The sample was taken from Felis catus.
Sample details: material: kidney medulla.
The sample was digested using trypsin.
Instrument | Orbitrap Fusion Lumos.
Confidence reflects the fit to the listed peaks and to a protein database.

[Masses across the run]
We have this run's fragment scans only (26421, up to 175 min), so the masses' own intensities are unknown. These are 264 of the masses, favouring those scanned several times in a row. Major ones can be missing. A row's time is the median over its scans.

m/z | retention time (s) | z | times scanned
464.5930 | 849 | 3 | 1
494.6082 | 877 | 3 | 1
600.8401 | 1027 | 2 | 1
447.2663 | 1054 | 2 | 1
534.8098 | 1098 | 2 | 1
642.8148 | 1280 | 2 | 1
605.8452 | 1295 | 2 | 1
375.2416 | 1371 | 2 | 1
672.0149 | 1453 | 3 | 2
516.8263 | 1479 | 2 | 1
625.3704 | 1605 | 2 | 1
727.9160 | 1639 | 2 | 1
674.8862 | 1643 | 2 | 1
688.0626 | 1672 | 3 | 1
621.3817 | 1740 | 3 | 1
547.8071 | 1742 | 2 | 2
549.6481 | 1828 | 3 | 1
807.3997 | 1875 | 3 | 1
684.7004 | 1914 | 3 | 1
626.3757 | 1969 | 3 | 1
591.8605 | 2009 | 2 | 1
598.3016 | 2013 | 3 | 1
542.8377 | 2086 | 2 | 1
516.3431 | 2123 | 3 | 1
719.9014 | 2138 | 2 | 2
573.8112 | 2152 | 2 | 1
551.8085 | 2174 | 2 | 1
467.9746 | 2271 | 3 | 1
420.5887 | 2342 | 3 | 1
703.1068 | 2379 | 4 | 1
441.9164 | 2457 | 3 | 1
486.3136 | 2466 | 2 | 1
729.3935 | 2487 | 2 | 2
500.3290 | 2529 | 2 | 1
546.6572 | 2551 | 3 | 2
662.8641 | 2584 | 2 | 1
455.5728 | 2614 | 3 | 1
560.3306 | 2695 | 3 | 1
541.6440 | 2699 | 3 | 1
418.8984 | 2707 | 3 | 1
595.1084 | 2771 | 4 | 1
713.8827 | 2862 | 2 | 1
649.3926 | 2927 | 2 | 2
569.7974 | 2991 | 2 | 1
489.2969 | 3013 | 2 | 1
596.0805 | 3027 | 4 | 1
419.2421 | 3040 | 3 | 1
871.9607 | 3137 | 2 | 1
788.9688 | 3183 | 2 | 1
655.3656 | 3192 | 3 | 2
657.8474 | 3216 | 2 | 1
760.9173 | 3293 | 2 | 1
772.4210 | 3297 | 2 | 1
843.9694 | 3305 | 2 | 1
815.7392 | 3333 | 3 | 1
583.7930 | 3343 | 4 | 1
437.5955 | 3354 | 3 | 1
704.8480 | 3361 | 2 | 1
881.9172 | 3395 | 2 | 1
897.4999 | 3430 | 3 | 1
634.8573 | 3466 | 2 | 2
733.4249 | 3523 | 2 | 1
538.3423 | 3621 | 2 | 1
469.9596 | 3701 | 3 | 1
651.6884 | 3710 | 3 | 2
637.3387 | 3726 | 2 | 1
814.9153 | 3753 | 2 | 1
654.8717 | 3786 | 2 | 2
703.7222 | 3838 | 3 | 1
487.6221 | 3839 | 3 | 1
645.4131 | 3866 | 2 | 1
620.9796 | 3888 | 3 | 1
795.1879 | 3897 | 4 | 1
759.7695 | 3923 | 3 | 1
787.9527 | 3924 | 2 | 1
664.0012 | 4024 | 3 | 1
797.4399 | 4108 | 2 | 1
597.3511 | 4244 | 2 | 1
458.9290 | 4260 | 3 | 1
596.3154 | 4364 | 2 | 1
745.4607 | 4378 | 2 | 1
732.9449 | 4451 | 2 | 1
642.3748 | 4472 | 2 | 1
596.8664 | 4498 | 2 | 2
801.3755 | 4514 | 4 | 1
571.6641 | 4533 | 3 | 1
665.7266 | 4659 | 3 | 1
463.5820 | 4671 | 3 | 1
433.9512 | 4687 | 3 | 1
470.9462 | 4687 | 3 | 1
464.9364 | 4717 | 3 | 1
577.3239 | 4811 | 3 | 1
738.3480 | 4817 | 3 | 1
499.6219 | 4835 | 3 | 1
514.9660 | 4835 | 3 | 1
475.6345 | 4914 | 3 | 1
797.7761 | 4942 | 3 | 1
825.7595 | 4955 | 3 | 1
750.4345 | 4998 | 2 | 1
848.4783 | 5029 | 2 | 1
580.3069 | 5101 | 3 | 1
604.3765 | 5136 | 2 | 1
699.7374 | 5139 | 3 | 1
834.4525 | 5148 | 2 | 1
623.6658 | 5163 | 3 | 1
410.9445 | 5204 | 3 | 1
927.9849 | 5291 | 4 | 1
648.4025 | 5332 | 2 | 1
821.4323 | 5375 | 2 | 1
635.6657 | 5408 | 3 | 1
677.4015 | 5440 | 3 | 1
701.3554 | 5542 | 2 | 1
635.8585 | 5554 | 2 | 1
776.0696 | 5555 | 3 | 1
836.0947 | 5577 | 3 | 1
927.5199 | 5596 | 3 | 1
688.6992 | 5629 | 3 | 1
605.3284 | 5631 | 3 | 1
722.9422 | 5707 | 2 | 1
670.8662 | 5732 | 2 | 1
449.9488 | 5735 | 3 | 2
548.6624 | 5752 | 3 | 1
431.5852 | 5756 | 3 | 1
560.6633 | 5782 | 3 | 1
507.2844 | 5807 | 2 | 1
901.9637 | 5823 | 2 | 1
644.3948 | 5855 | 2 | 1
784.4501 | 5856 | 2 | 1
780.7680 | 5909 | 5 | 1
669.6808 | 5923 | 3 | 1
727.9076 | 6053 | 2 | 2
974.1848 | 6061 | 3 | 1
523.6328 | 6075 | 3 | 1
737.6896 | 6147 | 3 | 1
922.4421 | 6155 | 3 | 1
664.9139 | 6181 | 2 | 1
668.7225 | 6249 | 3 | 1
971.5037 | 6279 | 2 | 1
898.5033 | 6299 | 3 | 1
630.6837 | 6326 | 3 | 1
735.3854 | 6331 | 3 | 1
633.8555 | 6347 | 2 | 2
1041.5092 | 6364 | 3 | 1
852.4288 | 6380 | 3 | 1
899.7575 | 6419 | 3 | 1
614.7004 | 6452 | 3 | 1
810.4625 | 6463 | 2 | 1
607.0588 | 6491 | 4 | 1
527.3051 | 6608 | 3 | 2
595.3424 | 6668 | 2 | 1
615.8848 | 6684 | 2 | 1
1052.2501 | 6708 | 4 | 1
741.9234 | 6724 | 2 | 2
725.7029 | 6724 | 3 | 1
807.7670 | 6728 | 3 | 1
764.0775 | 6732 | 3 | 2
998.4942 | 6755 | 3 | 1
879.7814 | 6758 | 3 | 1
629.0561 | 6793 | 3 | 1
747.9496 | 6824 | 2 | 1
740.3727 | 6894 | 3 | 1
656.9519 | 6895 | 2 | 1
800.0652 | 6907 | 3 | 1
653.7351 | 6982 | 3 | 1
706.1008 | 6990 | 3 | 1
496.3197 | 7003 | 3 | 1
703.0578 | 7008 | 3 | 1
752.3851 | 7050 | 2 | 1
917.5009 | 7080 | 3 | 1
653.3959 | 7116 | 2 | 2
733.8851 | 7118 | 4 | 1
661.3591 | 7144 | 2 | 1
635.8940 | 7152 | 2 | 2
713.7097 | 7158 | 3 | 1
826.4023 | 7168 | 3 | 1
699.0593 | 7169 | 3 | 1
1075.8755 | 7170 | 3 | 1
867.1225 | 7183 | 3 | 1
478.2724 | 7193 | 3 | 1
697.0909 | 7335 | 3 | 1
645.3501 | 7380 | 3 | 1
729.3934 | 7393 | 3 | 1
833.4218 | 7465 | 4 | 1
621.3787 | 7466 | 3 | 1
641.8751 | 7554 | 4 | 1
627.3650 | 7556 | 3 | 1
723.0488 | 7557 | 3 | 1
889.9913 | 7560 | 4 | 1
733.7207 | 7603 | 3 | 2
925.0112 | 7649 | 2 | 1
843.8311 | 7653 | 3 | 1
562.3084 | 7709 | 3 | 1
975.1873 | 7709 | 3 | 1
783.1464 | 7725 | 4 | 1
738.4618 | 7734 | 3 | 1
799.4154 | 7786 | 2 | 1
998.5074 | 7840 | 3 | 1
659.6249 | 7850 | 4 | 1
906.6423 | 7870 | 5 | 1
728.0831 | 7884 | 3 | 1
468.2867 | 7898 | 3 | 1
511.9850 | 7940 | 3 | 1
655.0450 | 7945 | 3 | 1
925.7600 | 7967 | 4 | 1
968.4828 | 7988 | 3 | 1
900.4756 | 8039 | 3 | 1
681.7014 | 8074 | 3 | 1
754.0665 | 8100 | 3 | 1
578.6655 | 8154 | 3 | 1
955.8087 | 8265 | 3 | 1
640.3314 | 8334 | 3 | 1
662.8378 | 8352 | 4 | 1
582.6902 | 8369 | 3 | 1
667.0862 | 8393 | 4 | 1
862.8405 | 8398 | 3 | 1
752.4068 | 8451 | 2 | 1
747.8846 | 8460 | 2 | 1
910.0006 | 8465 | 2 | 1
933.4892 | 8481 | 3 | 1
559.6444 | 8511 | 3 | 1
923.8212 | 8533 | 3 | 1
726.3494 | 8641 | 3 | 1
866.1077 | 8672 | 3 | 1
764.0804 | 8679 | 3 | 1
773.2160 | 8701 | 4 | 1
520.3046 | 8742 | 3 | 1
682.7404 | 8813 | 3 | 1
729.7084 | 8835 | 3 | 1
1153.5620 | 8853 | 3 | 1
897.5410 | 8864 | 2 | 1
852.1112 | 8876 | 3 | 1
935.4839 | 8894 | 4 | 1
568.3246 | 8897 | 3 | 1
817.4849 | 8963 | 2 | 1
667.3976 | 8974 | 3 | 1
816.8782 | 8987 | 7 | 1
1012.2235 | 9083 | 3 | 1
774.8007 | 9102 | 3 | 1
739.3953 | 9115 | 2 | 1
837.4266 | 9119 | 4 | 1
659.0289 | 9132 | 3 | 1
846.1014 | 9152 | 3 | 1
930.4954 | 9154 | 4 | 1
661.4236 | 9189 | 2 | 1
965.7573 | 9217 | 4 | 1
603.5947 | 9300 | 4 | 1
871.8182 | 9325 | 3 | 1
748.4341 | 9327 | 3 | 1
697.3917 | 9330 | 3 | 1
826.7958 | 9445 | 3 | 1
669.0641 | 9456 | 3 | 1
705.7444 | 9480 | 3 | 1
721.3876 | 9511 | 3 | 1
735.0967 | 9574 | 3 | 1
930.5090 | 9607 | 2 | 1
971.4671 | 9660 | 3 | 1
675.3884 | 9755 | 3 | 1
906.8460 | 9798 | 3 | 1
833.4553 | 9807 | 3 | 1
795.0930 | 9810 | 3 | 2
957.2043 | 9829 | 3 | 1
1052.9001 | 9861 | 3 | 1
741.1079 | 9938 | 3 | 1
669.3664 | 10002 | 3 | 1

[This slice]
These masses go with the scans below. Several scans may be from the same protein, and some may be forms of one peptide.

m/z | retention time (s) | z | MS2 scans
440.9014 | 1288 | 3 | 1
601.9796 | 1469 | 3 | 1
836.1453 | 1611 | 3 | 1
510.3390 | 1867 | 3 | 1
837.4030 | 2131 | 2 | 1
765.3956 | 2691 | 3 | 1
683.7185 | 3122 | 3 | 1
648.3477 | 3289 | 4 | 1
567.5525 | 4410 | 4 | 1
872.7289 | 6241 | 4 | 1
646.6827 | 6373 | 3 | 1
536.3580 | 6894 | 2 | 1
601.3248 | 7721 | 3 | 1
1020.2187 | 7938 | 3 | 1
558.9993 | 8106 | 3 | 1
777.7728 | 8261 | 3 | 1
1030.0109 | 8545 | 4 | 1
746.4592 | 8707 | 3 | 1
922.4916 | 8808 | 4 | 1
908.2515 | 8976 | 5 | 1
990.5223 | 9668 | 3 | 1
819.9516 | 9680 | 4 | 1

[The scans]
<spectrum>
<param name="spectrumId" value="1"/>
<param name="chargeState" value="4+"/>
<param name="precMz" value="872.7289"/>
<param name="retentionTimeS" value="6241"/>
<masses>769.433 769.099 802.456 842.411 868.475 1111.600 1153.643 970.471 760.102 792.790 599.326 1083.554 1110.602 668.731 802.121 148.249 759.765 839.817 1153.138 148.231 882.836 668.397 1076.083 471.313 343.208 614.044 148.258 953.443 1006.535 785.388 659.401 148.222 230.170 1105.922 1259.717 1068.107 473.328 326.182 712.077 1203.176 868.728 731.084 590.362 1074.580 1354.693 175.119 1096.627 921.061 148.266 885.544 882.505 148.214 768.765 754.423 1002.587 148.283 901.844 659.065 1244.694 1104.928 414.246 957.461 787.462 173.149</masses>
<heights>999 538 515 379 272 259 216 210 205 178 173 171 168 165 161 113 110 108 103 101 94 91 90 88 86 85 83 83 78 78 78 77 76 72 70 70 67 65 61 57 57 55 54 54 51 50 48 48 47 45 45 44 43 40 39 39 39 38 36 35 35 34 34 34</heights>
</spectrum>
Suggested sequence: not identified

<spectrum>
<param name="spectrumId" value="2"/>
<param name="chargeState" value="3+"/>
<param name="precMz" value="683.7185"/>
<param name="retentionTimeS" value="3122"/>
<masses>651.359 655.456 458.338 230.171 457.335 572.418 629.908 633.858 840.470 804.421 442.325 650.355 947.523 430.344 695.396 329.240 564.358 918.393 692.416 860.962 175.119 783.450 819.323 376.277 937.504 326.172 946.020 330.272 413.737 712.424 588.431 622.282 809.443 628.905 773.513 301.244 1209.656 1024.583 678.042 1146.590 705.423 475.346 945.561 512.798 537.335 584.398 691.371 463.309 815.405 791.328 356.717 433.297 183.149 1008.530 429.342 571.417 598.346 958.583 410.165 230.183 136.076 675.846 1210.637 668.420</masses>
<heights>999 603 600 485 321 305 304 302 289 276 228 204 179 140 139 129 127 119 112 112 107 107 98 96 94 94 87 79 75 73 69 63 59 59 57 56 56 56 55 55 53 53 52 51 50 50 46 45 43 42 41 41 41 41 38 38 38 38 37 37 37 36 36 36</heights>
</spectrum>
Suggested sequence: (+229.16)-VIPEDGLAAQNPANVRR (0.99)
Protein: 2-oxoglutarate dehydrogenase complex component E1 (OGDH, A0ABI7XT75)
Annotated peaks:
y1 175.119
intact tag 230.171
a1 301.244
b1 329.240
y6(2+) 356.717
y7(2+) 413.737
b2 442.325
y5-NH3 598.346
y12(2+) 633.858
b4 668.420
precursor-NH3(3+) 678.042
y13(2+) 691.371
y6-NH3 695.396
y6 712.424
b5 783.450
y15(2+) 804.421
y7-NH3 809.443
b6 840.470
y16(2+) 860.962
y8-NH3 937.504
y9-NH3 1008.530
b8 1024.583

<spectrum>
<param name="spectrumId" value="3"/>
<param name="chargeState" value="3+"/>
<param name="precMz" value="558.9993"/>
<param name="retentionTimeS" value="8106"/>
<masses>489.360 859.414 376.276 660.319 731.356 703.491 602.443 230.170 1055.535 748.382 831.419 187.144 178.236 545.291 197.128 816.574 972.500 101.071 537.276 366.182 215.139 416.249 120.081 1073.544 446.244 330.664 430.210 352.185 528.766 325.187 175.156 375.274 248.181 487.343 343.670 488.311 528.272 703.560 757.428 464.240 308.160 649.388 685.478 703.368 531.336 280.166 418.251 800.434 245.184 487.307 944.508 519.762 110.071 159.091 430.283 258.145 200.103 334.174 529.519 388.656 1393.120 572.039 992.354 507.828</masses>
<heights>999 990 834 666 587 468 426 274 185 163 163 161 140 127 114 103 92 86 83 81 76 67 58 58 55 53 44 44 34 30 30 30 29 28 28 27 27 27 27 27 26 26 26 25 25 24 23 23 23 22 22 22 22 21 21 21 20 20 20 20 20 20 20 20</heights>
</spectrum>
Suggested sequence: (+229.16)-WEDAQITLLK(+229.16) (0.99)
Protein: Sorting nexin-2 (SNX2, A0ABI7YB64)
Annotated peaks:
imm Q 101.071
imm W 159.091
internal-IT-CO 187.144
internal-IT-H2O 197.128
internal-AQ 200.103
internal-IT 215.139
intact tag 230.170
y2(2+) 245.184
y1 376.276
b1 416.249
y2 489.360
b2 545.291
y3 602.443
b3 660.319
y4-H2O 685.478
y4 703.491
b4 731.356
y5 816.574
a5 831.419
b5 859.414
a6 944.508
b6 972.500
b7-H2O 1055.535
b7 1073.544

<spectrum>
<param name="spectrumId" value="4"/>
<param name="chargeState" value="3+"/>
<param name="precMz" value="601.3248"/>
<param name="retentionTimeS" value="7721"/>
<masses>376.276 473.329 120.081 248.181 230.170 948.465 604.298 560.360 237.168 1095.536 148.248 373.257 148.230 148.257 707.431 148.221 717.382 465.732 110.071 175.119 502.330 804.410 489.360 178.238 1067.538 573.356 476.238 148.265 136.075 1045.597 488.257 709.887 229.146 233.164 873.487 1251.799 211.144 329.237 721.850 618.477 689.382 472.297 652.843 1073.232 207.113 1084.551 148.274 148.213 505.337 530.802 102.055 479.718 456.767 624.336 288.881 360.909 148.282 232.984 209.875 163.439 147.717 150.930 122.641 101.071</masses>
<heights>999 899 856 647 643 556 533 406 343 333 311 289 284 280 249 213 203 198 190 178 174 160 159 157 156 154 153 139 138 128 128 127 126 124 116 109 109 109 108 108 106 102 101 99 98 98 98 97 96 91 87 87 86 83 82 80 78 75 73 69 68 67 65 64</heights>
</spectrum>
Suggested sequence: (+229.16)-MDQISSGFFSPK(+229.16) (0.99)
Protein: Alpha-1,4 glucan phosphorylase (PYGL, A0ABI7VWS2)
Annotated peaks:
imm Q 101.071
imm F 120.081
intact tag 230.170
y2(2+) 237.168
y1 376.276
y2 473.329
b2 476.238
y3 560.360
b3 604.298
a4 689.382
y4 707.431
b4 717.382
b5 804.410
b7 948.465
a8 1067.538
b8 1095.536

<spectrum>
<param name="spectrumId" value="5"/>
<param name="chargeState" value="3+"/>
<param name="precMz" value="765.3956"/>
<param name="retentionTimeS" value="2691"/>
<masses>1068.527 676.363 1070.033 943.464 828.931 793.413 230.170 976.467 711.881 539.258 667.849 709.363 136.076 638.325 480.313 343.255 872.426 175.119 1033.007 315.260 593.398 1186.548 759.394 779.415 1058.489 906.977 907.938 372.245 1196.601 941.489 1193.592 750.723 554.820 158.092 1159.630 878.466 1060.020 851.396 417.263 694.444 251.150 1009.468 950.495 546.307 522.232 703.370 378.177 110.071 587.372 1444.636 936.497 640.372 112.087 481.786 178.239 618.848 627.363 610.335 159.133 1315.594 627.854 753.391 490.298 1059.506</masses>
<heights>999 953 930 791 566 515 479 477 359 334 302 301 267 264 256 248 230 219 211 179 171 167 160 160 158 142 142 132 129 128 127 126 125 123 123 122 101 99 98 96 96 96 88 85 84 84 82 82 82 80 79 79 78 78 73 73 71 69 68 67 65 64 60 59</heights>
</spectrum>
Suggested sequence: (+229.16)-LHITREEQDAYAVGSYGR (0.99)
Protein: Acetyl-CoA acetyltransferase, mitochondrial (ACAT1, A0ABI7XE45)
Annotated peaks:
imm H 110.071
imm R-NH3 112.087
imm Y 136.076
y1-NH3 158.092
y1 175.119
intact tag 230.170
internal-HI 251.150
a1 315.260
b1 343.255
y3-NH3 378.177
b5-NH3(2+) 417.263
b2 480.313
b6-NH3(2+) 481.786
b6(2+) 490.298
y5-NH3 522.232
y5 539.258
b7-NH3(2+) 546.307
b7(2+) 554.820
b3 593.398
b8-NH3(2+) 610.335
b8(2+) 618.848
y6 638.325
b9-NH3(2+) 667.849
b9(2+) 676.363
b4 694.444
b10-NH3(2+) 703.370
y7 709.363
b10(2+) 711.881
precursor-H2O(3+) 759.394
b11(2+) 793.413
b12(2+) 828.931
y15(2+) 851.396
y8 872.426
b13(2+) 878.466
b14(2+) 906.977
y16(2+) 907.938
b15-H2O(2+) 941.489
y9 943.464
b15(2+) 950.495
y17(2+) 976.467
y10 1058.489
y11 1186.548
y12 1315.594
y13 1444.636

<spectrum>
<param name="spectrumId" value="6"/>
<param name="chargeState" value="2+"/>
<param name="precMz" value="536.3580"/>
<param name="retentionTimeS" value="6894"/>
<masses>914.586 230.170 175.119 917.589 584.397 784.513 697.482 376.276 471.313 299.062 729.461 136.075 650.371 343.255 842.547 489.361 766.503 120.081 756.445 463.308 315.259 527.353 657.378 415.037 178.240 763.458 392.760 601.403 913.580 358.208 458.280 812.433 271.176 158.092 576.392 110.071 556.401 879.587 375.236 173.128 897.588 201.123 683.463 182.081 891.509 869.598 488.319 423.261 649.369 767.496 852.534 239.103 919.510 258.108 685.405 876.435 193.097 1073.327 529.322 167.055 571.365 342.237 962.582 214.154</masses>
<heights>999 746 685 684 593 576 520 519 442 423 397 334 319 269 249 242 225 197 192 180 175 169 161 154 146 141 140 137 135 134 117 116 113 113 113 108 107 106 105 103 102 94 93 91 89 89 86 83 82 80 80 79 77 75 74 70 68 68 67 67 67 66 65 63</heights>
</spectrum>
Suggested sequence: (+229.16)-LQILSLR (0.90)
Protein: Disease resistance R13L4/SHOC-2-like LRR domain-containing protein (RSU1, A0ABI7YST8)
Annotated peaks:
y1-NH3 158.092
y1 175.119
intact tag 230.170
y2-NH3 271.176
a1 315.259
b1 343.255
y3-NH3 358.208
y3 375.236
b2 471.313
y4 488.319
precursor-H2O(2+) 527.353
a3 556.401
b3 584.397
y5 601.403
b4 697.482
y6 729.461
b5-H2O 766.503
b5 784.513
b6-H2O 879.587
Probable second peptide in the scan: (+229.16)-VEAQVYILSK(+229.16) (3+), giving y1 376.276, b2 458.280, y2 463.308, b3 529.322, y3 576.392, b4 657.378, b5 756.445, y5 852.534, b6 919.510

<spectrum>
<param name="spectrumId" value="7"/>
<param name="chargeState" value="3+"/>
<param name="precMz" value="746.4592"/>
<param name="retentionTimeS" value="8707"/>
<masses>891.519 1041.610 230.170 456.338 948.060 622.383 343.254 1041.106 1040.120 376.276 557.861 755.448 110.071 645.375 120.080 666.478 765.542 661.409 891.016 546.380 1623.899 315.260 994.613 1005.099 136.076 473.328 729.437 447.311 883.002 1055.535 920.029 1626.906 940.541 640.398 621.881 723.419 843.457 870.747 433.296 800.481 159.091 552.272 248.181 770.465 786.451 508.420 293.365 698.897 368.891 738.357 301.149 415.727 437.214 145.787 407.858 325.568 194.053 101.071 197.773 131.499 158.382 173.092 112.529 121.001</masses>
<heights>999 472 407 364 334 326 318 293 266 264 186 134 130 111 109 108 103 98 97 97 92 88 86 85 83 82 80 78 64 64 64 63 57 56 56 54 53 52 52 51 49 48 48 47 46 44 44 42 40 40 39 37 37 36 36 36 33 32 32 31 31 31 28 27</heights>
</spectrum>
Suggested sequence: (+229.16)-LLPLVNDEALIRDVAK(+229.16) (0.99)
Protein: Alpha-1,4 glucan phosphorylase (PYGL, A0ABI7VWS2)
Annotated peaks:
intact tag 230.170
a1 315.260
b1 343.254
y1 376.276
y2 447.311
b2 456.338
y3 546.380
y8(2+) 557.861
y9(2+) 622.383
y4 661.409
b4 666.478
b5 765.542
y12(2+) 786.451
y5-NH3 800.481
y14-NH3(2+) 883.002
y14(2+) 891.519
y15(2+) 948.060
b7 994.613

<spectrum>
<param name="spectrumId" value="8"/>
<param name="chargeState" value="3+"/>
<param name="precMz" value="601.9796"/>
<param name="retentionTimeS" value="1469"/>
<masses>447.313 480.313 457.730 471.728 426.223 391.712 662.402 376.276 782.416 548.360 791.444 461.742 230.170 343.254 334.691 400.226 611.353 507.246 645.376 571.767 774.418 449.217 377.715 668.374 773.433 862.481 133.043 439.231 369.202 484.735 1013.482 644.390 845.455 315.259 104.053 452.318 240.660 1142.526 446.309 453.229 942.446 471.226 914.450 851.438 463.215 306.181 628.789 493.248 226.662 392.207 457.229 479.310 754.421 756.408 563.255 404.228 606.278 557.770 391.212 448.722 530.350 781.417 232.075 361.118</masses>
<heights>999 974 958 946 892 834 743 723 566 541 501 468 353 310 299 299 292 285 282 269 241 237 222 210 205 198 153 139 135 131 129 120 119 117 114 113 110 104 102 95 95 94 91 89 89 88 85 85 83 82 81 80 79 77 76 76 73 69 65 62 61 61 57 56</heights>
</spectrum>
Suggested sequence: (+229.16)-IHMGNC(+57.02)AENTAK(+229.16) (0.99)
Protein: Acetyl-CoA acetyltransferase, mitochondrial (ACAT1, A0ABI7XE45)
Annotated peaks:
imm M 104.053
imm C(cam) 133.043
intact tag 230.170
internal-C(+57.02)A 232.075
b2(2+) 240.660
b3(2+) 306.181
a1 315.259
b4(2+) 334.691
b1 343.254
internal-C(+57.02)AE 361.118
y1 376.276
b5(2+) 391.712
y2 447.313
a2 452.318
b6-NH3(2+) 463.215
b6(2+) 471.728
b2 480.313
b7(2+) 507.246
y3-H2O 530.350
y3 548.360
b8-NH3(2+) 563.255
b8(2+) 571.767
b3 611.353
b9(2+) 628.789
y4-H2O 644.390
y4-NH3 645.376
y4 662.402
b4 668.374
a5 754.421
y5-H2O 773.433
y5-NH3 774.418
b5 782.416
y5 791.444
y6-NH3 845.455
y6 862.481
a6 914.450
b6 942.446
b7 1013.482
b8 1142.526

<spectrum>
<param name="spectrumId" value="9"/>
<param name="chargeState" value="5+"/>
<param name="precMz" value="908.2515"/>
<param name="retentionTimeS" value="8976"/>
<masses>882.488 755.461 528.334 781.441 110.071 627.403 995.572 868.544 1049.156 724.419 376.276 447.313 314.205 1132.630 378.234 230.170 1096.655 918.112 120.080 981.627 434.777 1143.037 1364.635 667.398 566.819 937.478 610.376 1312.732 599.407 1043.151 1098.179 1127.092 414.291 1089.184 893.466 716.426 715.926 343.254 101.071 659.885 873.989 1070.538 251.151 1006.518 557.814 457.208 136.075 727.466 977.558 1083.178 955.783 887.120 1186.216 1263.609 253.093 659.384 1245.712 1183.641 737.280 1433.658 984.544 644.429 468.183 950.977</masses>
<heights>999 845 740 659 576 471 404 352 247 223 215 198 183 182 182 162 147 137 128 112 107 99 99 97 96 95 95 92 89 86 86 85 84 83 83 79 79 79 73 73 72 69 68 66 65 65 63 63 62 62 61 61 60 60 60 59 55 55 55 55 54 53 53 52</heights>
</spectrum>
Suggested sequence: (+229.16)-LANVQLLDTDGGFVHSDGAISC(+57.02)HDMFDFLHLTGGGYAK(+229.16) (0.99)
Protein: Platelet-activating factor acetylhydrolase IB subunit alpha2 (PAFAH1B2, A0ABI8AD62)
Annotated peaks:
imm Q 101.071
imm H 110.071
imm F 120.080
imm Y 136.075
intact tag 230.170
internal-LH 251.151
internal-HD 253.093
b1 343.254
y1 376.276
b2 414.291
y2 447.313
b3 528.334
y9-H2O(2+) 557.814
y9(2+) 566.819
a4 599.407
y3 610.376
b4 627.403
y4 667.398
y5 724.419
a5 727.466
b5 755.461
y6 781.441
b6 868.544
y7 882.488
y14(2+) 893.466
b24(3+) 918.112
y15(2+) 950.977
y24(3+) 955.783
y8-H2O 977.558
b7 981.627
y8 995.572
b17(2+) 1006.518
b27(3+) 1049.156
b19(2+) 1070.538
b8 1096.655
b28(3+) 1098.179
b20(2+) 1127.092
y9 1132.630
y18(2+) 1143.037
y31(3+) 1186.216
y10 1245.712
y21(2+) 1263.609
b10 1312.732
y23(2+) 1364.635
b25-NH3(2+) 1433.658

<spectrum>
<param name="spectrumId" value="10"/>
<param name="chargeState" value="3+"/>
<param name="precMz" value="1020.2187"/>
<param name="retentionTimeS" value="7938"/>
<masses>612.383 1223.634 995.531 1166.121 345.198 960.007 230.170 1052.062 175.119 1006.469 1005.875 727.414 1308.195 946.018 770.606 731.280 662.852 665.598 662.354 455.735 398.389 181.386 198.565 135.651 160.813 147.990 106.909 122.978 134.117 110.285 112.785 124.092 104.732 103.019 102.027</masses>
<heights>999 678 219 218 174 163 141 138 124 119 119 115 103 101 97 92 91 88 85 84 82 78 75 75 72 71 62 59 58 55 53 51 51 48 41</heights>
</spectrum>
Suggested sequence: (+229.16)-DVTVTAYRPLGGSSEGVALLDDPVIQR selected as M+1 (0.90)
Protein: NADP-dependent oxidoreductase domain-containing protein (A0ABI7XRY6)
Annotated peaks:
y1 175.119
intact tag 230.170
b1 345.198
y5 612.383
y6 727.414
b17(2+) 960.007
b18(2+) 995.531
b19(2+) 1052.062
b21(2+) 1166.121
b22(2+) 1223.634

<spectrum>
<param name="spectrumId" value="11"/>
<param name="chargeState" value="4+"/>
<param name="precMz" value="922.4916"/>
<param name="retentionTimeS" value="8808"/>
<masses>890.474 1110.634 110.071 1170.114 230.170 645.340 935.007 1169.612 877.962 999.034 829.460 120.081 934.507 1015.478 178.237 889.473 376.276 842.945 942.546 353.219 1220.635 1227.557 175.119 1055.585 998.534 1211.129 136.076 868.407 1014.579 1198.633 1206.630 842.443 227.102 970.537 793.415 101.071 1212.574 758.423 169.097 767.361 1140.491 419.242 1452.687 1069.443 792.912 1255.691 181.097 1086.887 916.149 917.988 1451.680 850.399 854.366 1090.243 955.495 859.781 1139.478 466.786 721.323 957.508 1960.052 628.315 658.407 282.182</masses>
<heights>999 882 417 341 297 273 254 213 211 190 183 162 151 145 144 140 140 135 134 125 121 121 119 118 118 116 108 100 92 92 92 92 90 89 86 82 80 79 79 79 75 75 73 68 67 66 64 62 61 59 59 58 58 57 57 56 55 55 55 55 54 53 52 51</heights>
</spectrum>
Suggested sequence: (+229.16)-TC(+57.02)FETFPDK(+229.16)VAIQLNDTHPALAIPELMR selected as M+1 (0.80); or (+229.16)-TC(+57.02)FETFPDK(+229.16)VAIQLN(+0.98)DTHPALAIPELMR (0.05)
Protein: Alpha-1,4 glucan phosphorylase (PYGL, A0ABI7VWS2)
Annotated peaks (top candidate):
imm Q 101.071
imm H 110.071
imm F 120.081
internal-PA 169.097
y1 175.119
internal-PE 227.102
intact tag 230.170
internal-PAL 282.182
internal-PALA 353.219
y3 419.242
y5-NH3 628.315
y5 645.340
y6 758.423
b4 767.361
b9(2+) 792.912
b9(2+) 13C 793.415
y7 829.460
b10(2+) 842.443
b10(2+) 13C 842.945
b5-H2O 850.399
b5 868.407
b11(2+) 877.962
precursor-NH3(4+) 917.988
b12(2+) 934.507
b12(2+) 13C 935.007
y8 942.546
y17-H2O(2+) 957.508
b13(2+) 998.534
b13(2+) 13C 999.034
b6 1015.478
y10 1110.634
b16(2+) 1169.612
b16(2+) 13C 1170.114
b17-H2O(2+) 1211.129
b8 1227.557

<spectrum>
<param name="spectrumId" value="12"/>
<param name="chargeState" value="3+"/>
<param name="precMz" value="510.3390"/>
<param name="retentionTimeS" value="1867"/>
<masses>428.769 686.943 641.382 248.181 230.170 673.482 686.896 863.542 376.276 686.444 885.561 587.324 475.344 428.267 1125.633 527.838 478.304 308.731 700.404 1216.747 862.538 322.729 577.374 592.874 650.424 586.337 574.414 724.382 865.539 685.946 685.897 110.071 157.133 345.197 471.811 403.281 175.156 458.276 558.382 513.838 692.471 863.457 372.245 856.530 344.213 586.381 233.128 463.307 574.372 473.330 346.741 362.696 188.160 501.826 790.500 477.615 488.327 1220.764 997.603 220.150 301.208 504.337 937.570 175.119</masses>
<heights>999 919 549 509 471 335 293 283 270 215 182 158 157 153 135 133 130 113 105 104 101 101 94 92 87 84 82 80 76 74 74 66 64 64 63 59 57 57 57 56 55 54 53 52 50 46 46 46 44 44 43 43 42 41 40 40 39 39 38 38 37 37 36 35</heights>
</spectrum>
Suggested sequence: (+229.16)-GK(+229.16)PDVVVK(+229.16) (0.99)
Protein: Acetyl-CoA acetyltransferase, mitochondrial (ACAT1, A0ABI7XE45)
Annotated peaks:
intact tag 230.170
b2(2+) 322.729
y1 376.276
b4(2+) 428.769
y2 475.344
b5(2+) 478.304
precursor-H2O(3+) 504.337
b6(2+) 527.838
y3 574.414
b7(2+) 577.374
y4 673.482
b4 856.530
y6 885.561

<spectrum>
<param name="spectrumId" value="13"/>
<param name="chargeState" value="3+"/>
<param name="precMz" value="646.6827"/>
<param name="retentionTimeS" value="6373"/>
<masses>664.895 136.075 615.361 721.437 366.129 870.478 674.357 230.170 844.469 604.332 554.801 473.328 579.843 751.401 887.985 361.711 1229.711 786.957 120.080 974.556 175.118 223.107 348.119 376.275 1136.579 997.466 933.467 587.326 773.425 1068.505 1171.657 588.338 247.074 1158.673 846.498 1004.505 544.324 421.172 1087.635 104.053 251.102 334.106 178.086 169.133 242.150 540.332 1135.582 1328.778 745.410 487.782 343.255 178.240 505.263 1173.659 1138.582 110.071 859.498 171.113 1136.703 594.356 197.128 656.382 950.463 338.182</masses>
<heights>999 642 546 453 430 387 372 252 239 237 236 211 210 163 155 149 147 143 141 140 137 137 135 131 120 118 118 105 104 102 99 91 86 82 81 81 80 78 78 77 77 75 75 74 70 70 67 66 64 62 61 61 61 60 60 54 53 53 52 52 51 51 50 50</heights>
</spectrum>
Suggested sequence: YSDMIVAAIQAEK(+229.16)NR (0.99)
Protein: Histone H1.0 (H1-0, A0ABI8A3L6)
Annotated peaks:
imm M 104.053
imm Y 136.075
internal-VA 171.113
y1 175.118
a2 223.107
intact tag 230.170
internal-IQ 242.150
internal-DM 247.074
b2 251.102
internal-SDM 334.106
b3-H2O 348.119
b3 366.129
y6(2+) 487.782
y7(2+) 544.324
y8(2+) 579.843
y9(2+) 615.361
y10-NH3(2+) 656.382
y10(2+) 664.895
y11(2+) 721.437
y12(2+) 786.957
y13(2+) 844.469
y5 846.498
y14(2+) 887.985
y6 974.556
y7 1087.635
y8 1158.673
y9 1229.711
y10 1328.778

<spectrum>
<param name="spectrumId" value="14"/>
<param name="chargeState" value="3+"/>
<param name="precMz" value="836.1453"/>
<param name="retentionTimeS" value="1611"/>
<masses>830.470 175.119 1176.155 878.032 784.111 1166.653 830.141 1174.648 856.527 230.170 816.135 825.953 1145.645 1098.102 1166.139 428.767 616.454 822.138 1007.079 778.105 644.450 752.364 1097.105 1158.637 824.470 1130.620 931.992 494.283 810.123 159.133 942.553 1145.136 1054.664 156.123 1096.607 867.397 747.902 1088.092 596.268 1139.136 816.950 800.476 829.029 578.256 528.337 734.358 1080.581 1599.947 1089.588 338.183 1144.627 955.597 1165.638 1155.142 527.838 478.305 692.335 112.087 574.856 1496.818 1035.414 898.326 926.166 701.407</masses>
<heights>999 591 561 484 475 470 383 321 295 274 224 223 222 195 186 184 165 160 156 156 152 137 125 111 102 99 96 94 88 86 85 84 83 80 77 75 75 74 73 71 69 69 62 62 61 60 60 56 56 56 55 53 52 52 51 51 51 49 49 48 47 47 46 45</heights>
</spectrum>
Compared with scan 12, this peptide measures about 977.42 Da heavier. The peaks in common include scan 12's b4, b4(2+), b5(2+) and b6(2+).
Suggested sequence: (+229.16)-GK(+229.16)PDVVVK(+229.16)EDEEYRR (0.99)
Protein: Acetyl-CoA acetyltransferase, mitochondrial (ACAT1, A0ABI7XE45)
Annotated peaks:
imm R-NH3 112.087
y1 175.119
intact tag 230.170
b4(2+) 428.767
b5(2+) 478.305
y3 494.283
b6(2+) 527.838
b6(2+) 13C 528.337
internal-EEYR 578.256
a2 616.454
b2 644.450
internal-VK(+229.16)ED 701.407
y5-H2O 734.358
y5 752.364
y11-H2O(2+) 816.950
y11(2+) 825.953
precursor-H2O(3+) 830.141
precursor-NH3(3+) 830.470
b4 856.527
y6 867.397
b10(2+) 878.032
y13(2+) 931.992
b11(2+) 942.553
b5 955.597
b12(2+) 1007.079
b6 1054.664
b14(2+) 1166.653

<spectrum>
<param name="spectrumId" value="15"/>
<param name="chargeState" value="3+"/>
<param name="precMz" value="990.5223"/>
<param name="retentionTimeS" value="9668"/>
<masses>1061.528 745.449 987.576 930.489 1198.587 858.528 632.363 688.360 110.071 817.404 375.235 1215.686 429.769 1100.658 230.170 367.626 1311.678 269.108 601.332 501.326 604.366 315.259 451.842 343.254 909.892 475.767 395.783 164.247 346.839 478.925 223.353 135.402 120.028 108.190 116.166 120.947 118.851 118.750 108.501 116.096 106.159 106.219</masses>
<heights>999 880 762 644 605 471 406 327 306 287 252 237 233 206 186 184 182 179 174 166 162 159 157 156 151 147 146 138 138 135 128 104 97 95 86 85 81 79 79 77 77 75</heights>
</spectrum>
Suggested sequence: (+229.16)-ITGMLLEIDNSELLHMLESPESLR (0.99)
Protein: Polyadenylate-binding protein (PABPC1, A0ABI7ZEA1)
Annotated peaks:
imm H 110.071
intact tag 230.170
internal-HM 269.108
a1 315.259
b1 343.254
y3 375.235
b3 501.326
y5 601.332
a4 604.366
b4 632.363
y6 688.360
b5 745.449
y7 817.404
b6 858.528
y8 930.489
b7 987.576
y9 1061.528
b8 1100.658
y10 1198.587
b9 1215.686
y11 1311.678

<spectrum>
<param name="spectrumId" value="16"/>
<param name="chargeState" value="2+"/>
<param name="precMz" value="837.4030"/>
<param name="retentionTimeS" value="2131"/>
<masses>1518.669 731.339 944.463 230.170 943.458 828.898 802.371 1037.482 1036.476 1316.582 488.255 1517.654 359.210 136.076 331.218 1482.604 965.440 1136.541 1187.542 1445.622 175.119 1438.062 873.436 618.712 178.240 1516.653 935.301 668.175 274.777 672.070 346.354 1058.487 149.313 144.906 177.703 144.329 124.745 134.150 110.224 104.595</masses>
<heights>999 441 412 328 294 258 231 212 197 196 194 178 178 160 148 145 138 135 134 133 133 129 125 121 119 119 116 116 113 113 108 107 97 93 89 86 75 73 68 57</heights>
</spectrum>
Compared with scan 5, this peptide measures about 620.37 Da lighter. The peaks in common include that scan's y1, y9 and y10.
Suggested sequence: (+229.16)-EEQDAYAVGSYGR (0.99)
Protein: Acetyl-CoA acetyltransferase, mitochondrial (ACAT1, A0ABI7XE45)
Annotated peaks:
imm Y 136.076
y1 175.119
intact tag 230.170
a1 331.218
b1 359.210
b2 488.255
b4 731.339
b5 802.371
y9 943.458
b6 965.440
b7 1036.476
b7 13C 1037.482
y10 1058.487

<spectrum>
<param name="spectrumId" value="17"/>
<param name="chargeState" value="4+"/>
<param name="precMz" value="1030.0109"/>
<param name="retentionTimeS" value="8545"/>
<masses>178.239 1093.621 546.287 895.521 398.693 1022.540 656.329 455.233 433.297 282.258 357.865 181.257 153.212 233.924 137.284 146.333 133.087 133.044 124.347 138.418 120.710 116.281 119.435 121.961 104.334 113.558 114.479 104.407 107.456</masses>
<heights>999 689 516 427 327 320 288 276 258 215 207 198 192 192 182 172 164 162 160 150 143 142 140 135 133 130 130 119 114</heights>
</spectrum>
Suggested sequence: (+229.16)-HDQEGLLSMANAGC(+57.02)NTN(+0.98)GSQFFITTVPTPHLDGK(+229.16) (0.40); or (+229.16)-HDQEGLLSMANAGC(+57.02)N(+0.98)TNGSQFFITTVPTPHLDGK(+229.16) (0.10); or (+229.16)-HDQEGLLSMAN(+0.98)AGC(+57.02)NTNGSQFFITTVPTPHLDGK(+229.16) (0.05)
Protein: Peptidyl-prolyl cis-trans isomerase D (PPID, G3XEW7), if the peptide is right
Annotated peaks (top candidate):
imm C(cam) 133.044
b5(2+) 398.693
y2 433.297
b6(2+) 455.233
b8-H2O(2+) 546.287
b10(2+) 656.329
y6 895.521
b7 1022.540
y8 1093.621

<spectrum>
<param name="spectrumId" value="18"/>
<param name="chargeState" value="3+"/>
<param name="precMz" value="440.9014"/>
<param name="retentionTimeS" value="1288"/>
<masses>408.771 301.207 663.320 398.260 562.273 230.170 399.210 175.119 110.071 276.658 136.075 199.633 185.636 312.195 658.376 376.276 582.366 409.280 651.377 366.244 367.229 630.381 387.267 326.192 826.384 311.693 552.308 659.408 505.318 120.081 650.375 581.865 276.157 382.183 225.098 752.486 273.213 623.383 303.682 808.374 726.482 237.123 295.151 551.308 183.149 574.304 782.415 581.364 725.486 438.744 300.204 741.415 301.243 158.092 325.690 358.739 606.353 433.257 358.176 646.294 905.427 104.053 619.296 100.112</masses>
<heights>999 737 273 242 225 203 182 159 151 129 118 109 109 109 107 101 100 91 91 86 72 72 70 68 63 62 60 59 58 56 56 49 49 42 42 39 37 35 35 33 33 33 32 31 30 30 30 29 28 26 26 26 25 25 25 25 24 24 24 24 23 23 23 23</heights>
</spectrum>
Suggested sequence: (+229.16)-APPYTYSHR (0.99)
Protein: Protein FAM162A (FAM162A, A0ABI7YZA8)
Annotated peaks:
imm H 110.071
imm Y 136.075
y1-NH3 158.092
y1 175.119
internal-SH 225.098
intact tag 230.170
a1 273.213
y2-NH3 295.151
b1 301.207
internal-PPY 358.176
y3-NH3 382.183
b2 398.260
y3 399.210
y4 562.273
a4 630.381
y5-NH3 646.294
b4 658.376
y5 663.320
b5-H2O 741.415
y6-H2O 808.374
y6 826.384
y7-H2O 905.427

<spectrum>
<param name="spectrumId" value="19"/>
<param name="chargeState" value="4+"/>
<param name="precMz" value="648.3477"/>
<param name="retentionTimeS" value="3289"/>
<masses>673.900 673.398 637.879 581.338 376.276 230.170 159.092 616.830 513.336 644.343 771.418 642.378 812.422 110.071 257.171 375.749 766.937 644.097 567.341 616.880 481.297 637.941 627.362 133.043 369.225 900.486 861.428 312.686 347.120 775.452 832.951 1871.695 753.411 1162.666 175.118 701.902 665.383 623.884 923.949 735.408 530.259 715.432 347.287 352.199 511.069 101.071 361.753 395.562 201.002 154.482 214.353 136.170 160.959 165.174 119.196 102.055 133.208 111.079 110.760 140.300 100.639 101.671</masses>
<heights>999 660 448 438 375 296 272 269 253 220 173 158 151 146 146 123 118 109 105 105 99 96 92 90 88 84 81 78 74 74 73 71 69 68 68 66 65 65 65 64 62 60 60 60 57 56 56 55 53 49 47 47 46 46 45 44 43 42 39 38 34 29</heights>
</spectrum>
Suggested sequence: (+229.16)-K(+229.16)YPNAELAWC(+57.02)QEEHK(+229.16) (0.99)
Protein: 2-oxoglutarate dehydrogenase complex component E1 (OGDH, A0ABI7XT75)
Annotated peaks:
imm Q 101.071
imm E 102.055
imm H 110.071
imm C(cam) 133.043
imm W 159.092
intact tag 230.170
y2(2+) 257.171
y3-H2O(2+) 312.686
internal-WC(+57.02) 347.120
b2(2+) 375.749
y1 376.276
b4(2+) 481.297
y2 513.336
y6(2+) 530.259
b6(2+) 581.338
b7(2+) 637.879
y3 642.378
precursor-NH3(4+) 644.097
precursor-NH3(4+) 13C 644.343
b8(2+) 673.398
b8(2+) 13C 673.900
y4-H2O 753.411
y4 771.418

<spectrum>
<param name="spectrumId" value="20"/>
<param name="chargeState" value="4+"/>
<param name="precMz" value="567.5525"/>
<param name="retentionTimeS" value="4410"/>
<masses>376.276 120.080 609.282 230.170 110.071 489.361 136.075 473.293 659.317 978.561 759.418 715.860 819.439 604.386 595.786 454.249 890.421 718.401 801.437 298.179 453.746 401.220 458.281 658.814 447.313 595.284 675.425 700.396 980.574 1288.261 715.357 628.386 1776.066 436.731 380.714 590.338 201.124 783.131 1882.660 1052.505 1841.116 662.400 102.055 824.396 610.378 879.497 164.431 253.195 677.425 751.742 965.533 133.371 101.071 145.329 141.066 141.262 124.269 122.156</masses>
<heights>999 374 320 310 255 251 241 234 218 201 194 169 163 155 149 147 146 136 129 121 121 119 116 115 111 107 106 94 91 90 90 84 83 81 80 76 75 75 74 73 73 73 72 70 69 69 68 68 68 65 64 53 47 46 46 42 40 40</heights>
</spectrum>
Suggested sequence: DK(+229.16)FNEC(+57.02)GHVLYADIK(+229.16) (0.99)
Protein: RRM domain-containing protein (HNRNPM, A0ABI7ZIK1)
Annotated peaks:
imm E 102.055
imm H 110.071
imm F 120.080
imm Y 136.075
intact tag 230.170
y1 376.276
b2 473.293
y2 489.361
y3 604.386
b8(2+) 609.282
b9(2+) 658.814
y4 675.425
b10(2+) 715.357

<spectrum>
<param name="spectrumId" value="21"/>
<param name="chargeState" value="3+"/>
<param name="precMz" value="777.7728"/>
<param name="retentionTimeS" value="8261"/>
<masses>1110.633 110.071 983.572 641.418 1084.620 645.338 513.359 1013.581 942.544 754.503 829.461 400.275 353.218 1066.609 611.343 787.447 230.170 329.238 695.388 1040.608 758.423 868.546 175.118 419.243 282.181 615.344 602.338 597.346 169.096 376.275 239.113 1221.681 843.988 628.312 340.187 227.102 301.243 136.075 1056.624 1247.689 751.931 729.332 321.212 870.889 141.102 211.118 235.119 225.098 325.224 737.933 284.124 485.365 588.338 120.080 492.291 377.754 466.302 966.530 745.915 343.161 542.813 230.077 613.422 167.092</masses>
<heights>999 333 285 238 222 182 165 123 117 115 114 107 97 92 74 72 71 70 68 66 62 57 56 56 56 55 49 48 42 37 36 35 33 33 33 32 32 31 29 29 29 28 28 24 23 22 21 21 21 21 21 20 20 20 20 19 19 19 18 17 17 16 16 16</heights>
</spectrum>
Suggested sequence: (+229.16)-VAIQLNDTHPALAIPELMR (0.99)
Protein: Alpha-1,4 glucan phosphorylase (PYGL, A0ABI7VWS2)
Annotated peaks:
imm H 110.071
internal-PA-CO 141.102
internal-PA 169.096
y1 175.118
internal-TH-CO 211.118
internal-PE 227.102
internal-ND 230.077
intact tag 230.170
internal-HP 235.119
internal-TH 239.113
internal-PAL 282.181
a1 301.243
b1 329.238
internal-IPE 340.187
internal-LND 343.161
internal-PALA 353.218
b2 400.275
y3 419.243
internal-PALAI 466.302
a3 485.365
b3 513.359
b9-H2O(2+) 602.338
b9(2+) 611.343
a4 613.422
y11-H2O(2+) 615.344
y5-NH3 628.312
b4 641.418
y5 645.338
b11(2+) 695.388
b12(2+) 751.931
b5 754.503
y6 758.423
b13(2+) 787.447
y7 829.461
b14(2+) 843.988
b6 868.546
y8 942.544
y17(2+) 966.530
b7 983.572
y9 1013.581
a8 1056.624
b8-H2O 1066.609
b8 1084.620
y10 1110.633
b9 1221.681
y11 1247.689

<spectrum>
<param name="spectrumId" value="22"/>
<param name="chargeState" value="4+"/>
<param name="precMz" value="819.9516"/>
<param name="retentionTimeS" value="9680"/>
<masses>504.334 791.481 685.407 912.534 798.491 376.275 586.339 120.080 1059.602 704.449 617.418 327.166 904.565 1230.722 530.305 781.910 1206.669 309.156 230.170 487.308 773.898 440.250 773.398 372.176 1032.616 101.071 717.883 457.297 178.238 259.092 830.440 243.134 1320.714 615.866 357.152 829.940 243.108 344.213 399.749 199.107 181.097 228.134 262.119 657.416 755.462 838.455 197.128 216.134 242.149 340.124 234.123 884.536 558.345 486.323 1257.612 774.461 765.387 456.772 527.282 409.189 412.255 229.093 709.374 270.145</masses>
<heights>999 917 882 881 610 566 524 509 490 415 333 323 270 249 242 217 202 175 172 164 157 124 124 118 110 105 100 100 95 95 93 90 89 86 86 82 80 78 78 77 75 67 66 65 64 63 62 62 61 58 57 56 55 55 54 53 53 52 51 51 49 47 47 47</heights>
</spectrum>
Suggested sequence: (+229.16)-NLEVLNFFNNQIEELPTQISSLQK(+229.16) (0.99)
Protein: Disease resistance R13L4/SHOC-2-like LRR domain-containing protein (RSU1, A0ABI7YST8)
Annotated peaks:
imm Q 101.071
imm F 120.080
internal-PT-H2O 181.097
internal-PT 199.107
internal-LN 228.134
internal-NN 229.093
intact tag 230.170
internal-NF-CO 234.123
internal-QI 242.149
internal-NQ 243.108
internal-LE 243.134
internal-EE 259.092
internal-NF 262.119
internal-PTQ-H2O 309.156
internal-PTQ 327.166
b1 344.213
internal-NNQ 357.152
internal-IEE 372.176
y1 376.275
internal-NFF 409.189
internal-LPTQ 440.250
b2 457.297
y2-H2O 486.323
y2-NH3 487.308
y2 504.334
internal-PTQIS 527.282
a3 558.345
b3 586.339
y9(2+) 615.866
y3 617.418
a4 657.416
b4 685.407
y4 704.449
y5-NH3 774.461
y5 791.481
b5 798.491
a6 884.536
y6 904.565
b6 912.534
y7 1032.616
b7 1059.602
b8 1206.669
y9 1230.722
b9 1320.714

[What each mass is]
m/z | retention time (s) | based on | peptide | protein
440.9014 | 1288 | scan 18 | (+229.16)-APPYTYSHR | FAM162A
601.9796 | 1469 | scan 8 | (+229.16)-IHMGNC(+57.02)AENTAK(+229.16) | ACAT1
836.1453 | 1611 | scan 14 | (+229.16)-GK(+229.16)PDVVVK(+229.16)EDEEYRR | ACAT1
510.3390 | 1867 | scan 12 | (+229.16)-GK(+229.16)PDVVVK(+229.16) | ACAT1
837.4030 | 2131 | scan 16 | (+229.16)-EEQDAYAVGSYGR | ACAT1
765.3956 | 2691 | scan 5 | (+229.16)-LHITREEQDAYAVGSYGR | ACAT1
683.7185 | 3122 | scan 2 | (+229.16)-VIPEDGLAAQNPANVRR | OGDH
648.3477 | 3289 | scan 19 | (+229.16)-K(+229.16)YPNAELAWC(+57.02)QEEHK(+229.16) | OGDH
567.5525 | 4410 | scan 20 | DK(+229.16)FNEC(+57.02)GHVLYADIK(+229.16) | HNRNPM
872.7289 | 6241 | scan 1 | unknown | -
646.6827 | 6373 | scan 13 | YSDMIVAAIQAEK(+229.16)NR | H1-0
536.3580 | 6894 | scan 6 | (+229.16)-LQILSLR | RSU1
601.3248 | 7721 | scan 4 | (+229.16)-MDQISSGFFSPK(+229.16) | PYGL
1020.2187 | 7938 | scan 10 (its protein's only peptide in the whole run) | (+229.16)-DVTVTAYRPLGGSSEGVALLDDPVIQR selected as M+1 | NADP-dependent oxidoreductase domain-containing protein (A0ABI7XRY6) (rests on one peptide)
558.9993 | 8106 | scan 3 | (+229.16)-WEDAQITLLK(+229.16) | SNX2
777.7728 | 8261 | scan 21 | (+229.16)-VAIQLNDTHPALAIPELMR | PYGL
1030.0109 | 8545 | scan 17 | (+229.16)-HDQEGLLSMANAGC(+57.02)NTN(+0.98)GSQFFITTVPTPHLDGK(+229.16) (only a guess) | PPID, if the peptide is right
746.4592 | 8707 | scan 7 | (+229.16)-LLPLVNDEALIRDVAK(+229.16) | PYGL
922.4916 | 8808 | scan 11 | (+229.16)-TC(+57.02)FETFPDK(+229.16)VAIQLNDTHPALAIPELMR selected as M+1 (modification uncertain) | PYGL
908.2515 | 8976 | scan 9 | (+229.16)-LANVQLLDTDGGFVHSDGAISC(+57.02)HDMFDFLHLTGGGYAK(+229.16) | PAFAH1B2
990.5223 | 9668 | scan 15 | (+229.16)-ITGMLLEIDNSELLHMLESPESLR | PABPC1
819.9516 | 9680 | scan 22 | (+229.16)-NLEVLNFFNNQIEELPTQISSLQK(+229.16) | RSU1

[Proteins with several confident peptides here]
- Scans 2 and 19: 2 peptides of 2-oxoglutarate dehydrogenase complex component E1 (OGDH, A0ABI7XT75). These scans cover residues 895-911 and 958-972 of its 1034 residues.
- Scans 4, 7, 11 and 21: 4 peptides of Alpha-1,4 glucan phosphorylase (PYGL, A0ABI7VWS2). These scans cover residues 355-382, 552-567 and 773-784 of its 873 residues.
- Scans 5, 8, 12, 14 and 16: 5 peptides of Acetyl-CoA acetyltransferase, mitochondrial (ACAT1, A0ABI7XE45). These scans cover residues 191-202, 204-221 and 244-258 of its 427 residues.
- Scans 6 and 22: 2 peptides of Disease resistance R13L4/SHOC-2-like LRR domain-containing protein (RSU1, A0ABI7YST8). These scans cover residues 64-87 and 159-165 of its 277 residues.